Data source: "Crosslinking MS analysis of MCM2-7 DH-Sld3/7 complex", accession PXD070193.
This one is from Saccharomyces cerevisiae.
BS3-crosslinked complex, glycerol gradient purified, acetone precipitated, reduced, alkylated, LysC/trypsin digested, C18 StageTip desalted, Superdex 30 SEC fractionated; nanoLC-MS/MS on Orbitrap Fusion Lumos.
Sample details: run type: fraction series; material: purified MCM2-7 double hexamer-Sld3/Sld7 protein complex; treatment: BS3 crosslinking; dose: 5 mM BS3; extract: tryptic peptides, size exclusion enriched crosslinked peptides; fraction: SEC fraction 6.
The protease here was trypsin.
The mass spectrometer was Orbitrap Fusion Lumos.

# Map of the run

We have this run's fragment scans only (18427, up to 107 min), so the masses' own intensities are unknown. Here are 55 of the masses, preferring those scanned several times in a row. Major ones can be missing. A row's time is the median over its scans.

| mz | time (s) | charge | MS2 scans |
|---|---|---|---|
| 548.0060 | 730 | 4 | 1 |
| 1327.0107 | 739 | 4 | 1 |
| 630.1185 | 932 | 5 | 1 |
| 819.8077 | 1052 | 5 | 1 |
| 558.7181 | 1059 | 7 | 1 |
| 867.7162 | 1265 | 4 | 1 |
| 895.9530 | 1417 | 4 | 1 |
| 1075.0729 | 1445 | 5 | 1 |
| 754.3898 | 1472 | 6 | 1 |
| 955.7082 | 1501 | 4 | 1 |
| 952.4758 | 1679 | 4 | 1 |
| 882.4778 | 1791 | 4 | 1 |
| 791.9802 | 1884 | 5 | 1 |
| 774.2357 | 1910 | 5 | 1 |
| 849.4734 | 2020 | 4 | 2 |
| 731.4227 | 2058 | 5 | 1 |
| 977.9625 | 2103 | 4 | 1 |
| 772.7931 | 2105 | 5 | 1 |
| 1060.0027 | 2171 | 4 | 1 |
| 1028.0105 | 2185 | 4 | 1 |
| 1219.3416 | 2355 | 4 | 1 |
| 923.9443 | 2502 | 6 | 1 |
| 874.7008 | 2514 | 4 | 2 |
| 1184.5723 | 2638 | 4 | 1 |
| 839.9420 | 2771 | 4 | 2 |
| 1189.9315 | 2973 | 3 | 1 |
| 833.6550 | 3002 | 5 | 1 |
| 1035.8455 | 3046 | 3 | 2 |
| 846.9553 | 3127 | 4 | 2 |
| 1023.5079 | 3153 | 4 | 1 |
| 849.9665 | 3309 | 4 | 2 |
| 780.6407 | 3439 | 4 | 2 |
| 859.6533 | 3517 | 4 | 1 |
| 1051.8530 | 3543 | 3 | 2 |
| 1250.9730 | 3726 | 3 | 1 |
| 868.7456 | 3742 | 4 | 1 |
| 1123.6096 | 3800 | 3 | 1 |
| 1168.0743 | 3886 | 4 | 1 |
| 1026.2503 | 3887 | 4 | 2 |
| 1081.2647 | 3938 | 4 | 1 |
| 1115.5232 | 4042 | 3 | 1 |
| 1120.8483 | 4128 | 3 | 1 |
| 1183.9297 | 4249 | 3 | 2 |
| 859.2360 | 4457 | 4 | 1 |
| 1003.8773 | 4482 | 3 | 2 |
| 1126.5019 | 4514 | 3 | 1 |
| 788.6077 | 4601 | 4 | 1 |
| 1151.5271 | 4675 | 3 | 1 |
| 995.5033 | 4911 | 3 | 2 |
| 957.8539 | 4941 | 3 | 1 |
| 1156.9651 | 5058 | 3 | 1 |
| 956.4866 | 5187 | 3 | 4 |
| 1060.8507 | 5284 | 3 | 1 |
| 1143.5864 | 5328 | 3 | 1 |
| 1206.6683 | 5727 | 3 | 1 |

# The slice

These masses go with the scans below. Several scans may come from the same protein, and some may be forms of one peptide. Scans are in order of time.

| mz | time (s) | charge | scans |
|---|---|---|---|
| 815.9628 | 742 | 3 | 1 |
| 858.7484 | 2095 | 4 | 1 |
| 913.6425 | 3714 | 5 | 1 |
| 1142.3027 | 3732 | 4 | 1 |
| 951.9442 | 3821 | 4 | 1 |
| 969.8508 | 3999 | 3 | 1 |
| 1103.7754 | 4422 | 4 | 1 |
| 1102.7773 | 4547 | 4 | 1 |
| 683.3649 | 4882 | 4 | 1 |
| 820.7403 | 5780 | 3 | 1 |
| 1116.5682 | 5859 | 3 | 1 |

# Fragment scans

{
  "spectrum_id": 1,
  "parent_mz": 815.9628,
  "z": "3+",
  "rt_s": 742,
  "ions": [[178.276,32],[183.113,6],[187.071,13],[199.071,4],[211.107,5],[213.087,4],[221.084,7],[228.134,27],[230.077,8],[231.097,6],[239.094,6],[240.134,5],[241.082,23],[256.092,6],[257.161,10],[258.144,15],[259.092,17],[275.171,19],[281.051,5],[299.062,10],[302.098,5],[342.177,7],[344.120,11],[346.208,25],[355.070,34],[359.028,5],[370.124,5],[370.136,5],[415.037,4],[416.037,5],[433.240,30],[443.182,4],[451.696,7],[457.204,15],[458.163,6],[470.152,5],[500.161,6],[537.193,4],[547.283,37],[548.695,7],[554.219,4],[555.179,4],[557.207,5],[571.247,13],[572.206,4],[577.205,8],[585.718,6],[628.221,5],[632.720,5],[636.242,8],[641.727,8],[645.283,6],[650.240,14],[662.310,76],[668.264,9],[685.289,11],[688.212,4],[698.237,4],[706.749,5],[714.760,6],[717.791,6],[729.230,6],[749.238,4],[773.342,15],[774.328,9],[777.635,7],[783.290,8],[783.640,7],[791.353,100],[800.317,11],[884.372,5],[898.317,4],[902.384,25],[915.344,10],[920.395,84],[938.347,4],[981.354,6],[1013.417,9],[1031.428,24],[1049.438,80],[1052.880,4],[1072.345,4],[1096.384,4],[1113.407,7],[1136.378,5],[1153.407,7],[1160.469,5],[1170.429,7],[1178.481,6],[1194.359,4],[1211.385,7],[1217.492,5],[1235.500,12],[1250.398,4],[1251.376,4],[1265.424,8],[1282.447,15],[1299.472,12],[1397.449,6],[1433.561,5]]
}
Fragment matches:
y2: 275.171
y3: 346.208
y4: 433.240
y5: 547.283
y6: 662.310
y7: 791.353
y8: 920.395
y9: 1049.438
y10: 1178.481
y11: 1235.500
b2: 228.134
b3: 342.177
b4: 457.204
b5: 571.247
b6: 685.289
b7: 800.317
b8: 915.344
b10: 1211.385
b12: 1397.449
y2-H2O: 257.161
y2-NH3: 258.144
y6-NH3: 645.283
y7-H2O: 773.342
y7-NH3: 774.328
y8-H2O: 902.384
y8-H2O++: 451.696
y9-H2O: 1031.428
y10-H2O: 1160.469
y11-H2O: 1217.492
y13-H3PO4: 1433.561
b2-NH3: 211.107
b5-NH3: 554.219
b6-NH3: 668.264
b8-NH3: 898.317
b10-H3PO4: 1113.407
b10-NH3: 1194.359
b11-H3PO4: 1170.429
b11-H2O: 1250.398
b11-NH3: 1251.376
b12-H3PO4: 1299.472
GE internal: 187.071
ND internal: 230.077
EE-CO internal: 231.097
EE-H2O internal: 241.082
EE internal: 259.092
DGE internal: 302.098
NND internal: 344.120
NNDN internal: 458.163
Sequence: INNDNNDDT[+79.9663]DGEEEEDNSAQK
Posterior probability: 98%
Protein: Cell division control protein 45 (CDC45, Q08032)

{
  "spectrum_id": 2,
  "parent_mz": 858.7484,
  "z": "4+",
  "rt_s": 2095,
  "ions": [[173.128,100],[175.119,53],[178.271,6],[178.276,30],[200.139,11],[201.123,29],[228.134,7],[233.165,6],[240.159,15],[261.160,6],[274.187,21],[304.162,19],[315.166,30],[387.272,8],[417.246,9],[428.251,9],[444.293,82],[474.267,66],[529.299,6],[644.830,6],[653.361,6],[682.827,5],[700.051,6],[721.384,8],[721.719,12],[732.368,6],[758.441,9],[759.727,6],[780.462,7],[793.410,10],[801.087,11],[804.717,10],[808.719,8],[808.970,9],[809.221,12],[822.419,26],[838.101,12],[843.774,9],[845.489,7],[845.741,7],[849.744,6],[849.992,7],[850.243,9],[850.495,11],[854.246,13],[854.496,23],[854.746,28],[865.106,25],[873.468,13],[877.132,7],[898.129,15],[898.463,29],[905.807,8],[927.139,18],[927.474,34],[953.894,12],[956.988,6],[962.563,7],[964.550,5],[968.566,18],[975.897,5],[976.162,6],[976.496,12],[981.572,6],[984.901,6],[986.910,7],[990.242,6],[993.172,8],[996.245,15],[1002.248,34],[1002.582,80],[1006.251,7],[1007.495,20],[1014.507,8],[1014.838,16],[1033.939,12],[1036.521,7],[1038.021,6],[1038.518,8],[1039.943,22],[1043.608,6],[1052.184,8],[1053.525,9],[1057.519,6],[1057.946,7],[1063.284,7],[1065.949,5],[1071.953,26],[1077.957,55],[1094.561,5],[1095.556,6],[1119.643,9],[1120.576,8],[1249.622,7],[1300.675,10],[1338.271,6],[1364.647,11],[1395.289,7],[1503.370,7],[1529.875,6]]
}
Fragment matches: no ion series assigned
Sequence: no confident match

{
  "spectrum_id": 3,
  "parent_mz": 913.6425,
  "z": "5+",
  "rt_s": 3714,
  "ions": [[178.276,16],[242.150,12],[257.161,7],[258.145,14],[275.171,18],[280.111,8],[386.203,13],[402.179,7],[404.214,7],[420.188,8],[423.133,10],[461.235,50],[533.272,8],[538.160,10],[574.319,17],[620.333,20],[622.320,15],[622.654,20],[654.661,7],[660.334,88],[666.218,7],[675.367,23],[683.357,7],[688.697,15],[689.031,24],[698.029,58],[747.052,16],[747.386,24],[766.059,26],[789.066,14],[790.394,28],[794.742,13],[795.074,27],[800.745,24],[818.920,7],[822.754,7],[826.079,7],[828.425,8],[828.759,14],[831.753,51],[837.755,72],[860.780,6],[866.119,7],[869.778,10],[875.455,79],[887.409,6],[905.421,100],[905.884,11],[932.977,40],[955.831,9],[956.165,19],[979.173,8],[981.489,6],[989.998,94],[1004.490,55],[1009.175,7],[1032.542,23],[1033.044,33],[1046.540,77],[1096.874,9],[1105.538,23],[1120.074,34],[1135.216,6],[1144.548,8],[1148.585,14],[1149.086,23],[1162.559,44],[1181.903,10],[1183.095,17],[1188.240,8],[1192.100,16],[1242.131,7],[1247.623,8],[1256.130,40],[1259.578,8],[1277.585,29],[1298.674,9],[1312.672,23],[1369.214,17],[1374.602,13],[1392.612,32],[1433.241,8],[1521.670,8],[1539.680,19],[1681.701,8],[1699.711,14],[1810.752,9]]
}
Fragment matches:
y2: 275.171
y3: 404.214
y4: 461.235
y5: 574.319
y6: 675.367
y7: 790.394
y8: 905.421
y9: 1004.490
y10: 1105.538
y11: 1162.559
y12: 1277.585
y13: 1392.612
y14: 1539.680
y15: 1699.711
b7: 875.455
b10++: 620.333
b13++: 818.920
b15++: 932.977
b15+++: 622.320
b16++: 989.998
b16+++: 660.334
b17++: 1046.540
b17+++: 698.029
b18++: 1120.074
b18+++: 747.052
b19++: 1148.585
b19+++: 766.059
b20++: 1192.100
b20+++: 795.074
b21++: 1256.130
b21+++: 837.755
b22++: 1312.672
b23++: 1369.214
b24++: 1433.241
b24+++: 955.831
b25+++: 1009.175
y2-H2O: 257.161
y2-NH3: 258.145
y3-H2O: 386.203
y8-H2O: 887.409
y11-H2O: 1144.548
y12-H2O: 1259.578
y13-H2O: 1374.602
y14-H2O: 1521.670
y15-H2O: 1681.701
y16-NH3: 1810.752
b9-H2O++: 533.272
b16-NH3++: 981.489
b20-H2O++: 1183.095
b21-NH3++: 1247.623
QI internal: 242.150
IQC[+57.0215] internal: 402.179
FGSQ internal: 420.188
C[+57.0215]FD internal: 423.133
C[+57.0215]FDD internal: 538.160
b15+++ iso1: 622.654
b18+++ iso1: 747.386
b24+++ iso1: 956.165
b19++ iso1: 1149.086
Sequence: RDIYVLDAHRPWNLDNIFGSQIIQC[+57.0215]FDDGTVDDTLGEQK
Posterior probability: 99%
Protein: Cell division control protein 45 (CDC45, Q08032)

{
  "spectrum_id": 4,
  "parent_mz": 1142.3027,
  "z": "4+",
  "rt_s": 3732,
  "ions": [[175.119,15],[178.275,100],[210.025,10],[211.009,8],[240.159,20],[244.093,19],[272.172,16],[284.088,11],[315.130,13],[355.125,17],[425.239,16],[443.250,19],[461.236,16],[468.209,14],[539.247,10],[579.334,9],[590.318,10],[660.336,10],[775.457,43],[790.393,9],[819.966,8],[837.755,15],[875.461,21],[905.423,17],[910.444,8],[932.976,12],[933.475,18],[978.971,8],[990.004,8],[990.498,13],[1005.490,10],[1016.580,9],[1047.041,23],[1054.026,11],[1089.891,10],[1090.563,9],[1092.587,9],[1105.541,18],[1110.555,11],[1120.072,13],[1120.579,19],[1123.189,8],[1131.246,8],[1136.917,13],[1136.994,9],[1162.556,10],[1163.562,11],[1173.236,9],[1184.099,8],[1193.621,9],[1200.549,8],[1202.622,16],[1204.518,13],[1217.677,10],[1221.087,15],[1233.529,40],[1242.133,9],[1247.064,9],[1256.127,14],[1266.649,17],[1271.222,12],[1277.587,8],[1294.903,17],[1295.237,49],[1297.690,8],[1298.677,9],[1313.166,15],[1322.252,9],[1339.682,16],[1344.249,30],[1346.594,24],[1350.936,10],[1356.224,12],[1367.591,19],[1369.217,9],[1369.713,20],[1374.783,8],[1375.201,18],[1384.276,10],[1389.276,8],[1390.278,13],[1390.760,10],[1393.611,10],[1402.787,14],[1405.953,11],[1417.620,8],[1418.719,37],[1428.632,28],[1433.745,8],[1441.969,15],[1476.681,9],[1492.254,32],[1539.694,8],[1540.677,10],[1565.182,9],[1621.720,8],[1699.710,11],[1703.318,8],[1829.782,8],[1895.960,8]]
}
Fragment matches:
y4: 461.236
y7: 790.393
y8: 905.423
y10: 1105.541
y11: 1162.556
y12: 1277.587
y14: 1539.694
y15: 1699.710
b7: 875.461
b15++: 932.976
b16++: 990.004
b16+++: 660.336
b18++: 1120.072
b21++: 1256.127
b21+++: 837.755
b23++: 1369.217
b15++ iso1: 933.475
b16++ iso1: 990.498
b18++ iso1: 1120.579
y11 iso1: 1163.562
b23++ iso1: 1369.713
Sequence: RDIYVLDAHRPWNLDNIFGSQIIQC[+57.0215]FDDGTVDDTLGEQK via the M+2 peak
Posterior probability: 65%
Also possible: RDIYVLDAHRPWNLDN[+0.9840]IFGSQIIQC[+57.0215]FDDGTVDDTLGEQK via the M+1 peak, probability 10%; RDIYVLDAHRPWN[+0.9840]LDNIFGSQIIQC[+57.0215]FDDGTVDDTLGEQK via the M+1 peak, probability 5%
Either deamidation, or the instrument picked a heavier isotope.
Protein: Cell division control protein 45 (CDC45, Q08032)

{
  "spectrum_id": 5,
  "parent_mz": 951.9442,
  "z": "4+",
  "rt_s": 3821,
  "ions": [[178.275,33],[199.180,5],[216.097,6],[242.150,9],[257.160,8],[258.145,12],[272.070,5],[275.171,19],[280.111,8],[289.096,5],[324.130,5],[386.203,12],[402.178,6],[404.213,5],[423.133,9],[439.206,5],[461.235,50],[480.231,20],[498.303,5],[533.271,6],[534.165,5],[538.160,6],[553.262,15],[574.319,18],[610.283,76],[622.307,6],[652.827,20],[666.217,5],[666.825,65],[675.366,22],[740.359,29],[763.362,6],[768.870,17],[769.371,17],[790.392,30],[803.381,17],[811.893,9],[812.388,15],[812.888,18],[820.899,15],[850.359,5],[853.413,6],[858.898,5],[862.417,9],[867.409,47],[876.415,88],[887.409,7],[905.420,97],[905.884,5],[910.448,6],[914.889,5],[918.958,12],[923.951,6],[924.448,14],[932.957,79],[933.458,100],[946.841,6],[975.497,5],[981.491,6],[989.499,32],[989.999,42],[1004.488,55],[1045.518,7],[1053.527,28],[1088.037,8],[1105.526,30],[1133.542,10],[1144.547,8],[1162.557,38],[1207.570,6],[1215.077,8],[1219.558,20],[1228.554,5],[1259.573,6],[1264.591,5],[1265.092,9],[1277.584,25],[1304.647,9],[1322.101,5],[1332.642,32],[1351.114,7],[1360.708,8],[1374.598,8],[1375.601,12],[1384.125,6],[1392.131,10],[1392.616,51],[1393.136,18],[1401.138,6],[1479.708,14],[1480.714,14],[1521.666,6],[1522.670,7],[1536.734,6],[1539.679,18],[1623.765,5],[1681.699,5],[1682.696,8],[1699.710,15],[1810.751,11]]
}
Relative to scan 3, the neutral mass is about 759.43 Da lighter. The peaks in common include that scan's y7, y8, y9, y11, y12, y13, y14 and y15. Shifted by that mass, divided by the ion's charge: scan 3's b13++ to 439.206 (b7++ here), b15++ to 553.262 (b9++ here), b16++ to 610.283 (b10++ here), b17++ to 666.825 (b11++ here), b18++ to 740.359 (b12++ here).
Fragment matches:
y2: 275.171
y3: 404.213
y4: 461.235
y5: 574.319
y6: 675.366
y7: 790.392
y8: 905.420
y9: 1004.488
y11: 1162.557
y12: 1277.584
y13: 1392.616
y14: 1539.679
y15: 1699.710
y15++: 850.359
b3: 324.130
b4: 480.231
b6: 763.362
b7++: 439.206
b9: 1105.526
b9++: 553.262
b10: 1219.558
b10++: 610.283
b11: 1332.642
b11++: 666.825
b12: 1479.708
b12++: 740.359
b13: 1536.734
b13++: 768.870
b14: 1623.765
b14++: 812.388
b15++: 876.415
b16++: 932.957
b16+++: 622.307
b17++: 989.499
b18++: 1053.527
b19++: 1133.542
b21++: 1264.591
b22++: 1322.101
b24++: 1401.138
y2-H2O: 257.160
y2-NH3: 258.145
y3-H2O: 386.203
y8-H2O: 887.409
y11-H2O: 1144.547
y12-H2O: 1259.573
y13-H2O: 1374.598
y14-H2O: 1521.666
y15-H2O: 1681.699
y15-NH3: 1682.696
y16-NH3: 1810.751
y22-NH3++: 1228.554
b14-H2O++: 803.381
b15-H2O++: 867.409
b16-H2O++: 923.951
b16-NH3++: 924.448
b24-H2O++: 1392.131
a11: 1304.647
SQ internal: 216.097
QI internal: 242.150
QC[+57.0215] internal: 289.096
IQC[+57.0215] internal: 402.178
C[+57.0215]FD internal: 423.133
C[+57.0215]FDD internal: 538.160
b13++ iso1: 769.371
b14++ iso1: 812.888
b16++ iso1: 933.458
b17++ iso1: 989.999
b21++ iso1: 1265.092
y13-H2O iso1: 1375.601
b12 iso1: 1480.714
y14-H2O iso1: 1522.670
Sequence: DAHRPWNLDNIFGSQIIQC[+57.0215]FDDGTVDDTLGEQK
Posterior probability: 99%
Protein: Cell division control protein 45 (CDC45, Q08032)

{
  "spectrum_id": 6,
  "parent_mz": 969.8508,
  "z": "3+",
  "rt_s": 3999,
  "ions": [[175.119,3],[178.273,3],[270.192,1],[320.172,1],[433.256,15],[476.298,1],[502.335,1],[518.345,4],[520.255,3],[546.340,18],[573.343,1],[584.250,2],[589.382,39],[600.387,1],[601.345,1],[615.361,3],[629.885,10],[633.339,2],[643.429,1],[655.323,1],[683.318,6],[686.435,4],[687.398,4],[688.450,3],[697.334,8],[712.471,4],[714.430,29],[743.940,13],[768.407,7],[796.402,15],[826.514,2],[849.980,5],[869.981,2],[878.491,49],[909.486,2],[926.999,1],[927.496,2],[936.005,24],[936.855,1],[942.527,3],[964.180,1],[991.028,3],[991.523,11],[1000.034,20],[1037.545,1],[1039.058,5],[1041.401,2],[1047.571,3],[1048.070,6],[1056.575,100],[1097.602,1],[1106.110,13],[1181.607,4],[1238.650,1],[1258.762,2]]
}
Fragment matches:
y1: 175.119
y4: 502.335
y6: 712.471
y7: 826.514
y9++: 573.343
y10: 1258.762
y10++: 629.885
y11++: 687.398
y12++: 743.940
y14++: 849.980
y15++: 878.491
y16++: 936.005
y17++: 1000.034
y18++: 1056.575
y19++: 1106.110
y20++: 1181.607
b3: 433.256
b4: 546.340
b5: 697.334
b6: 796.402
b7: 909.486
b8: 1037.545
y2-H2O: 270.192
y15-NH3++: 869.981
y16-H2O++: 926.999
y16-NH3++: 927.496
y17-H2O++: 991.028
y17-NH3++: 991.523
y18-H2O++: 1047.571
y18-NH3++: 1048.070
y19-NH3++: 1097.602
a4: 518.345
a6: 768.407
parent-NH3+++: 964.180
YR internal: 320.172
RLC[+47.9847]V internal: 520.255
YRLC[+47.9847] internal: 584.250
Sequence: IYRLC[+47.9847]VLQDGPDLDLYRNPLTLLR
Posterior probability: 90%
Protein: Cell division control protein 45 (CDC45, Q08032)

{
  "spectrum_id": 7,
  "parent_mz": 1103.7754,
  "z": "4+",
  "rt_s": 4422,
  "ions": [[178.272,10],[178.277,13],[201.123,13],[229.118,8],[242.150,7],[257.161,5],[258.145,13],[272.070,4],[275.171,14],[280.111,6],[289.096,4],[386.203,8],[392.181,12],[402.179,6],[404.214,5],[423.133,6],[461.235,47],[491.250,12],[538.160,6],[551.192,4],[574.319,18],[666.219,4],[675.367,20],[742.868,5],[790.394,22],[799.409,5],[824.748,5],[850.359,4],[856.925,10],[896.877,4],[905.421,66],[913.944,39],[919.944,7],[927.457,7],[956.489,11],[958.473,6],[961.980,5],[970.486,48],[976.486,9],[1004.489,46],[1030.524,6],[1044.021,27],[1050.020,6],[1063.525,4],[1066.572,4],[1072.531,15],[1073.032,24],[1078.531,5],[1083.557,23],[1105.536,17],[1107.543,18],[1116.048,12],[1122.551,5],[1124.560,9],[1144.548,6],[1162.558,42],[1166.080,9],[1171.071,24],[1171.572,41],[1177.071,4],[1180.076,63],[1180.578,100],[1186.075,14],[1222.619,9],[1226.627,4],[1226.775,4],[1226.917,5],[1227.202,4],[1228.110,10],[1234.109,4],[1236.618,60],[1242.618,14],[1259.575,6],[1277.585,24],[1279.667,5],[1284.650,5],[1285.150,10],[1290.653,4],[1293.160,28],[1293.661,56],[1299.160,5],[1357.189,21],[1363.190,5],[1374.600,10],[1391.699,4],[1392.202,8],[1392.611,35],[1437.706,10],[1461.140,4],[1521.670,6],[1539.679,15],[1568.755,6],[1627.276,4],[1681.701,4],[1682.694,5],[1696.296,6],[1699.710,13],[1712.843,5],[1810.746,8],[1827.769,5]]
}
Relative to scan 3, the neutral mass is about 152.10 Da lighter. Recurring here: that scan's y8, y9, y10, y11, y12, y13, y14 and y15. Shifted by that mass, divided by the ion's charge: that scan's b13++ to 742.868 (b12++ here), b15++ to 856.925 (b14++ here), b16++ to 913.944 (b15++ here), b17++ to 970.486 (b16++ here), b18++ to 1044.021 (b17++ here).
Fragment matches:
y2: 275.171
y3: 404.214
y4: 461.235
y5: 574.319
y6: 675.367
y8: 905.421
y9: 1004.489
y10: 1105.536
y11: 1162.558
y12: 1277.585
y13: 1392.611
y14: 1539.679
y15: 1699.710
y15++: 850.359
y16: 1827.769
b2: 229.118
b3: 392.181
b4: 491.250
b7: 790.394
b8: 927.457
b9: 1083.557
b12++: 742.868
b13++: 799.409
b14: 1712.843
b14++: 856.925
b15++: 913.944
b16++: 970.486
b17++: 1044.021
b18++: 1072.531
b19++: 1116.048
b20++: 1180.076
b21++: 1236.618
b21+++: 824.748
b22++: 1293.160
b23++: 1357.189
b24+++: 958.473
y2-H2O: 257.161
y2-NH3: 258.145
y3-H2O: 386.203
y11-H2O: 1144.548
y12-H2O: 1259.575
y13-H2O: 1374.600
y14-H2O: 1521.670
y15-H2O: 1681.701
y15-NH3: 1682.694
y16-NH3: 1810.746
b16-NH3++: 961.980
b18-H2O++: 1063.525
b19-NH3++: 1107.543
b20-H2O++: 1171.071
b20-NH3++: 1171.572
b21-NH3++: 1228.110
b22-NH3++: 1284.650
b29-NH3++: 1696.296
a2: 201.123
QI internal: 242.150
QC[+57.0215] internal: 289.096
PW[+3.9949]N internal: 402.179
C[+57.0215]FD internal: 423.133
C[+57.0215]FDD internal: 538.160
QC[+57.0215]FD internal: 551.192
b18++ iso1: 1073.032
b20++ iso1: 1180.578
b22-NH3++ iso1: 1285.150
b22++ iso1: 1293.661
Sequence: DIYVLDAHRPW[+3.9949]NLDNIFGSQIIQC[+57.0215]FDDGTVDDTLGEQK
Posterior probability: 85%
Protein: Cell division control protein 45 (CDC45, Q08032)

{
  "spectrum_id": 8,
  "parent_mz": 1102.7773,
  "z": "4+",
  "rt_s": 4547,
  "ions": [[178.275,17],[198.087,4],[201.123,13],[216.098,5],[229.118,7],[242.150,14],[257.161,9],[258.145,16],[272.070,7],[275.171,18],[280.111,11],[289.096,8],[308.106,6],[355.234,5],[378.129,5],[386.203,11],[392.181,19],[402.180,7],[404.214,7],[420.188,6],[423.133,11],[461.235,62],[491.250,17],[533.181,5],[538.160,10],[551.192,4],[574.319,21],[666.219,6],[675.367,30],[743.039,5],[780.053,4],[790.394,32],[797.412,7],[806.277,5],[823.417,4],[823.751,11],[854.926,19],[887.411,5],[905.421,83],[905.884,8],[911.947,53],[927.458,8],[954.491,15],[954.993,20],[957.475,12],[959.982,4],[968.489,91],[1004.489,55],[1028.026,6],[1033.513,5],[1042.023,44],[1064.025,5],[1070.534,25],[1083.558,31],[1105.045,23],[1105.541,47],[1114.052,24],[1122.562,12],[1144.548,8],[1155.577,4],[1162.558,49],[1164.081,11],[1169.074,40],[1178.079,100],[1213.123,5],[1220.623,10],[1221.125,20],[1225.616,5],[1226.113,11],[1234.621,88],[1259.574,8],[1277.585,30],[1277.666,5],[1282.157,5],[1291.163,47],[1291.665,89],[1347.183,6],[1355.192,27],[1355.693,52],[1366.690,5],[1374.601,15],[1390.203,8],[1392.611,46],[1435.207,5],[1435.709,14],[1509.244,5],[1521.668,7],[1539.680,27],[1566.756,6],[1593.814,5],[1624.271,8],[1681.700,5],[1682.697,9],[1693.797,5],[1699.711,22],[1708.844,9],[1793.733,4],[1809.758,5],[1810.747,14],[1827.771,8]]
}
Compared with scan 7, this peptide measures about 3.99 Da lighter. The peaks in common include scan 7's y9, y10, y11, y12, y13, y14, y15 and y16. Shifted by that mass, divided by the ion's charge: that scan's b13++ to 797.412, b14 to 1708.844, b14++ to 854.926, b15++ to 911.947, b16++ to 968.489.
Fragment matches:
y2: 275.171
y3: 404.214
y4: 461.235
y5: 574.319
y6: 675.367
y8: 905.421
y9: 1004.489
y10: 1105.541
y11: 1162.558
y12: 1277.585
y13: 1392.611
y14: 1539.680
y15: 1699.711
y16: 1827.771
b2: 229.118
b3: 392.181
b4: 491.250
b7: 790.394
b8: 927.458
b9: 1083.558
b11: 1366.690
b13: 1593.814
b13++: 797.412
b14: 1708.844
b14++: 854.926
b15++: 911.947
b16++: 968.489
b17++: 1042.023
b18++: 1070.534
b19++: 1114.052
b19+++: 743.039
b20++: 1178.079
b21++: 1234.621
b21+++: 823.417
b22++: 1291.163
b23++: 1355.192
b24++: 1435.207
y2-H2O: 257.161
y2-NH3: 258.145
y3-H2O: 386.203
y8-H2O: 887.411
y11-H2O: 1144.548
y12-H2O: 1259.574
y13-H2O: 1374.601
y14-H2O: 1521.668
y15-H2O: 1681.700
y15-NH3: 1682.697
y16-H2O: 1809.758
y16-NH3: 1810.747
y16-NH3++: 905.884
b16-NH3++: 959.982
b17-NH3++: 1033.513
b19-H2O++: 1105.045
b20-H2O++: 1169.074
b21-H2O++: 1225.616
b21-NH3++: 1226.113
b22-H2O++: 1282.157
b29-H2O++: 1693.797
a2: 201.123
SQ-H2O internal: 198.087
SQ internal: 216.098
QI internal: 242.150
C[+57.0215]F-CO internal: 280.111
QC[+57.0215] internal: 289.096
C[+57.0215]F internal: 308.106
QII internal: 355.234
FDD internal: 378.129
IQC[+57.0215] internal: 402.180
FGSQ internal: 420.188
C[+57.0215]FD internal: 423.133
C[+57.0215]FDD internal: 538.160
QC[+57.0215]FD internal: 551.192
b21+++ iso1: 823.751
b22++ iso1: 1291.665
b23++ iso1: 1355.693
b24++ iso1: 1435.709
Sequence: DIYVLDAHRPWNLDNIFGSQIIQC[+57.0215]FDDGTVDDTLGEQK
Posterior probability: 98%
Protein: Cell division control protein 45 (CDC45, Q08032)

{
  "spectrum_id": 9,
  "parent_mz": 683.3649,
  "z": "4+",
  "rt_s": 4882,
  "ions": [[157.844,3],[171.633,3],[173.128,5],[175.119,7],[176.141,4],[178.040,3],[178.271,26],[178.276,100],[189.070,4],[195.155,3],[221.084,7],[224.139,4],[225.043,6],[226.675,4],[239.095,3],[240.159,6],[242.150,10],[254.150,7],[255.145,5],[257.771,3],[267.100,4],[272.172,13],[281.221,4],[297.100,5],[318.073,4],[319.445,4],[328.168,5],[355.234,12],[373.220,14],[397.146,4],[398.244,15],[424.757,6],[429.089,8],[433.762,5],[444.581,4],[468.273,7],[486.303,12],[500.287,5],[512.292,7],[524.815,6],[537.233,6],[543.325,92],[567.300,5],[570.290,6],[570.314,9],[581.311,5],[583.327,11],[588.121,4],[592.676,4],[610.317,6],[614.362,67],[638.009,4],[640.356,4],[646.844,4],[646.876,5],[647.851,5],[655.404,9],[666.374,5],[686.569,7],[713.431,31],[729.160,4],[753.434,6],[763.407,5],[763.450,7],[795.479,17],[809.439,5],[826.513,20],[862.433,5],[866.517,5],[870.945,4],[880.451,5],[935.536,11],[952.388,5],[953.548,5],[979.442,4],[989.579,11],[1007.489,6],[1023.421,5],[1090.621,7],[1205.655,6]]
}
Fragment matches:
y1: 175.119
y2: 272.172
y3: 373.220
y4: 486.303
y5: 543.325
y6: 614.362
y7: 713.431
y8: 826.513
y9: 989.579
y10: 1090.621
y11: 1205.655
b2: 242.150
b3: 355.234
b5: 583.327
b7: 795.479
b8: 866.517
b9: 953.548
y2-NH3: 255.145
y16-H2O++: 880.451
b2-H2O: 224.139
b9-H2O: 935.536
PMV internal: 328.168
PMVLA internal: 512.292
Sequence: QLLPMVLASIDENTDTYLVAGLTPR
Posterior probability: 98%
Protein: Cell division control protein 45 (CDC45, Q08032)

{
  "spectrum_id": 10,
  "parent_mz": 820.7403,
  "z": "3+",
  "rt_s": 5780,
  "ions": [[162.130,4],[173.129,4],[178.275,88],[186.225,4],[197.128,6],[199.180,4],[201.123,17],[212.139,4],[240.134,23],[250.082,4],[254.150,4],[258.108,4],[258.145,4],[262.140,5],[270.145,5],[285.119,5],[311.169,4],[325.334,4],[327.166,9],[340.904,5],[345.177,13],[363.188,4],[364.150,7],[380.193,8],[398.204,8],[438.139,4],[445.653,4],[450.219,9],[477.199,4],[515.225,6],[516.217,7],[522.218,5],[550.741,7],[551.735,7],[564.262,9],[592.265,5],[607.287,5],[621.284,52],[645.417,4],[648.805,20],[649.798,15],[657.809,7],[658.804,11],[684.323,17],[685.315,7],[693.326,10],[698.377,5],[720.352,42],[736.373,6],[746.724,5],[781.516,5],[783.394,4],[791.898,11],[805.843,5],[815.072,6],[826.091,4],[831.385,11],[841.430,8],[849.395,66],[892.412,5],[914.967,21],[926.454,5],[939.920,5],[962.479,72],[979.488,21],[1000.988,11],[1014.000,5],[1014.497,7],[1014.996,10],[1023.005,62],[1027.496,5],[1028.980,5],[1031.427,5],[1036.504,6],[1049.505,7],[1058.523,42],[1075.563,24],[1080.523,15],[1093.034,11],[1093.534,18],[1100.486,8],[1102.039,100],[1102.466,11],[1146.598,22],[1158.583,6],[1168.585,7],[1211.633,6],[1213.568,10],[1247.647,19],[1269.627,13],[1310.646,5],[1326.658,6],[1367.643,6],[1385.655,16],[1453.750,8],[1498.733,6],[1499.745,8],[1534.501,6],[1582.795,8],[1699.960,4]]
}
Fragment matches:
y2: 262.140
y3: 363.188
y4: 450.219
y5: 564.262
y6: 621.284
y7: 720.352
y8: 849.395
y9: 962.479
y10: 1075.563
y11: 1146.598
y12: 1247.647
y15: 1582.795
y15++: 791.898
y16++: 841.430
y17++: 914.967
y18++: 979.488
y19++: 1023.005
y20++: 1058.523
y21++: 1102.039
y22++: 1158.583
b3: 258.145
b4: 345.177
b11: 1100.486
b12: 1213.568
b14: 1385.655
b15: 1498.733
y8-H2O: 831.385
y15-NH3++: 783.394
y19-H2O++: 1014.000
y19-NH3++: 1014.497
y21-H2O++: 1093.034
y21-NH3++: 1093.534
b3-H2O: 240.134
b4-H2O: 327.166
b5-H2O: 398.204
b14-H2O: 1367.643
parent-NH3+++: 815.072
SI-CO internal: 173.129
SI internal: 201.123
SEF internal: 364.150
y19-NH3++ iso1: 1014.996
b15 iso1: 1499.745
Sequence: GSISASEFVEALTALLEVGNSTDK + a sodium ion in place of a proton (+21.982 Da) (site open)
Posterior probability: 90%
Protein: Cell division control protein 45 (CDC45, Q08032)

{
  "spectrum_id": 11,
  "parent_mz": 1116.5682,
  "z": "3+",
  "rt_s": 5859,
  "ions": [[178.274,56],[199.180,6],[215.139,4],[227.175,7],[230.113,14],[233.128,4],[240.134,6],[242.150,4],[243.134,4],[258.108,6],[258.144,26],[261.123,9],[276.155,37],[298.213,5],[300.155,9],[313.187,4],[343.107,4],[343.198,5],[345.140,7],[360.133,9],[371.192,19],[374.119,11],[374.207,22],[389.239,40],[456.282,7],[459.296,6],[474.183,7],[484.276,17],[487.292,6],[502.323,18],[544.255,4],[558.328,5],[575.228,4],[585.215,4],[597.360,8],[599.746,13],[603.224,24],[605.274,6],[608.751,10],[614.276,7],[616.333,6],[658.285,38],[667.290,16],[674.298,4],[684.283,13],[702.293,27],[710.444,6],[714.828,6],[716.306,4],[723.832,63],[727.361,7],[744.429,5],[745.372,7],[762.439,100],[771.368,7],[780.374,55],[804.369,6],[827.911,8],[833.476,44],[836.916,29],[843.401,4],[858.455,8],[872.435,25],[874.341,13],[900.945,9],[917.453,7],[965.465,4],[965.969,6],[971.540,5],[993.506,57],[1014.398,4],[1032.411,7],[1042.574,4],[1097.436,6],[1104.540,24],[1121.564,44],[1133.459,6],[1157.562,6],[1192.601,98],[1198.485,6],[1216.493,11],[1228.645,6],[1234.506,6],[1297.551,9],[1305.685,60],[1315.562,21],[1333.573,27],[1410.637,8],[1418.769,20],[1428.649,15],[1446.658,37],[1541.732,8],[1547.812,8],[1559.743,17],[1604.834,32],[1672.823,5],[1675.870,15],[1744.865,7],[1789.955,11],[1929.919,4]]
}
Fragment matches:
y2: 276.155
y3: 389.239
y4: 502.323
y6: 762.439
y7: 833.476
y8: 993.506
y9: 1121.564
y10: 1192.601
y11: 1305.685
y12: 1418.769
y13: 1547.812
y14: 1604.834
y15: 1675.870
b2: 230.113
b3: 345.140
b4: 474.183
b5: 603.224
b6: 702.293
b8: 874.341
b10: 1032.411
b11: 1133.459
b12: 1234.506
b13: 1333.573
b14: 1446.658
b15: 1559.743
b16: 1672.823
b19: 1929.919
y2-H2O: 258.144
y6-H2O: 744.429
y9-NH3: 1104.540
b5-H2O: 585.215
b6-H2O: 684.283
b10-H2O: 1014.398
b12-H2O: 1216.493
b13-H2O: 1315.562
b14-H2O: 1428.649
b15-H2O: 1541.732
a5: 575.228
a6: 674.298
II-CO internal: 199.180
EI-CO internal: 215.139
II internal: 227.175
PY-CO internal: 233.128
LAG internal: 242.150
EI internal: 243.134
AGE internal: 258.108
PY internal: 261.123
ILA internal: 298.213
GEI internal: 300.155
LAQ internal: 313.187
AQC[+57.0215] internal: 360.133
LAGE internal: 371.192
DEE internal: 374.119
PYL internal: 374.207
PYLI internal: 487.292
PYLIE internal: 616.333
Sequence: TQDEEVGDGTTTVIILAGEILAQC[+57.0215]APYLIEK
Posterior probability: 99%
Protein: T-complex protein 1 subunit gamma (CCT3, P39077)

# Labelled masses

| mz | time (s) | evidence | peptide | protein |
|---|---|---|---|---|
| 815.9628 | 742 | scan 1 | INNDNNDDT[+79.9663]DGEEEEDNSAQK | CDC45 |
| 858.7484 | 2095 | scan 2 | unassigned | - |
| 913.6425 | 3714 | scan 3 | RDIYVLDAHRPWNLDNIFGSQIIQC[+57.0215]FDDGTVDDTLGEQK | CDC45 |
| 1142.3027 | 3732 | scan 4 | RDIYVLDAHRPWNLDNIFGSQIIQC[+57.0215]FDDGTVDDTLGEQK via the M+2 peak (uncertain) | CDC45 |
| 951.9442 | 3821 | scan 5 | DAHRPWNLDNIFGSQIIQC[+57.0215]FDDGTVDDTLGEQK | CDC45 |
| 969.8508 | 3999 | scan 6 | IYRLC[+47.9847]VLQDGPDLDLYRNPLTLLR | CDC45 |
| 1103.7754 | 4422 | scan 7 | DIYVLDAHRPW[+3.9949]NLDNIFGSQIIQC[+57.0215]FDDGTVDDTLGEQK | CDC45 |
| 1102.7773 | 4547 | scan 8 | DIYVLDAHRPWNLDNIFGSQIIQC[+57.0215]FDDGTVDDTLGEQK | CDC45 |
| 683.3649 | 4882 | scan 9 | QLLPMVLASIDENTDTYLVAGLTPR | CDC45 |
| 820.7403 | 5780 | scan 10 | GSISASEFVEALTALLEVGNSTDK, carrying a sodium ion in place of a proton (+21.982 Da) at an undetermined site | CDC45 |
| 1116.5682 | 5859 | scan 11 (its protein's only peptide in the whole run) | TQDEEVGDGTTTVIILAGEILAQC[+57.0215]APYLIEK | CCT3 (rests on one peptide) |

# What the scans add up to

- Scans 1, 3, 4, 5, 6, 7, 8, 9 and 10: 7 peptides of Cell division control protein 45 (CDC45, Q08032). These scans cover residues 118-156, 417-440, 445-465, 524-547 and 563-587 of its 650 residues.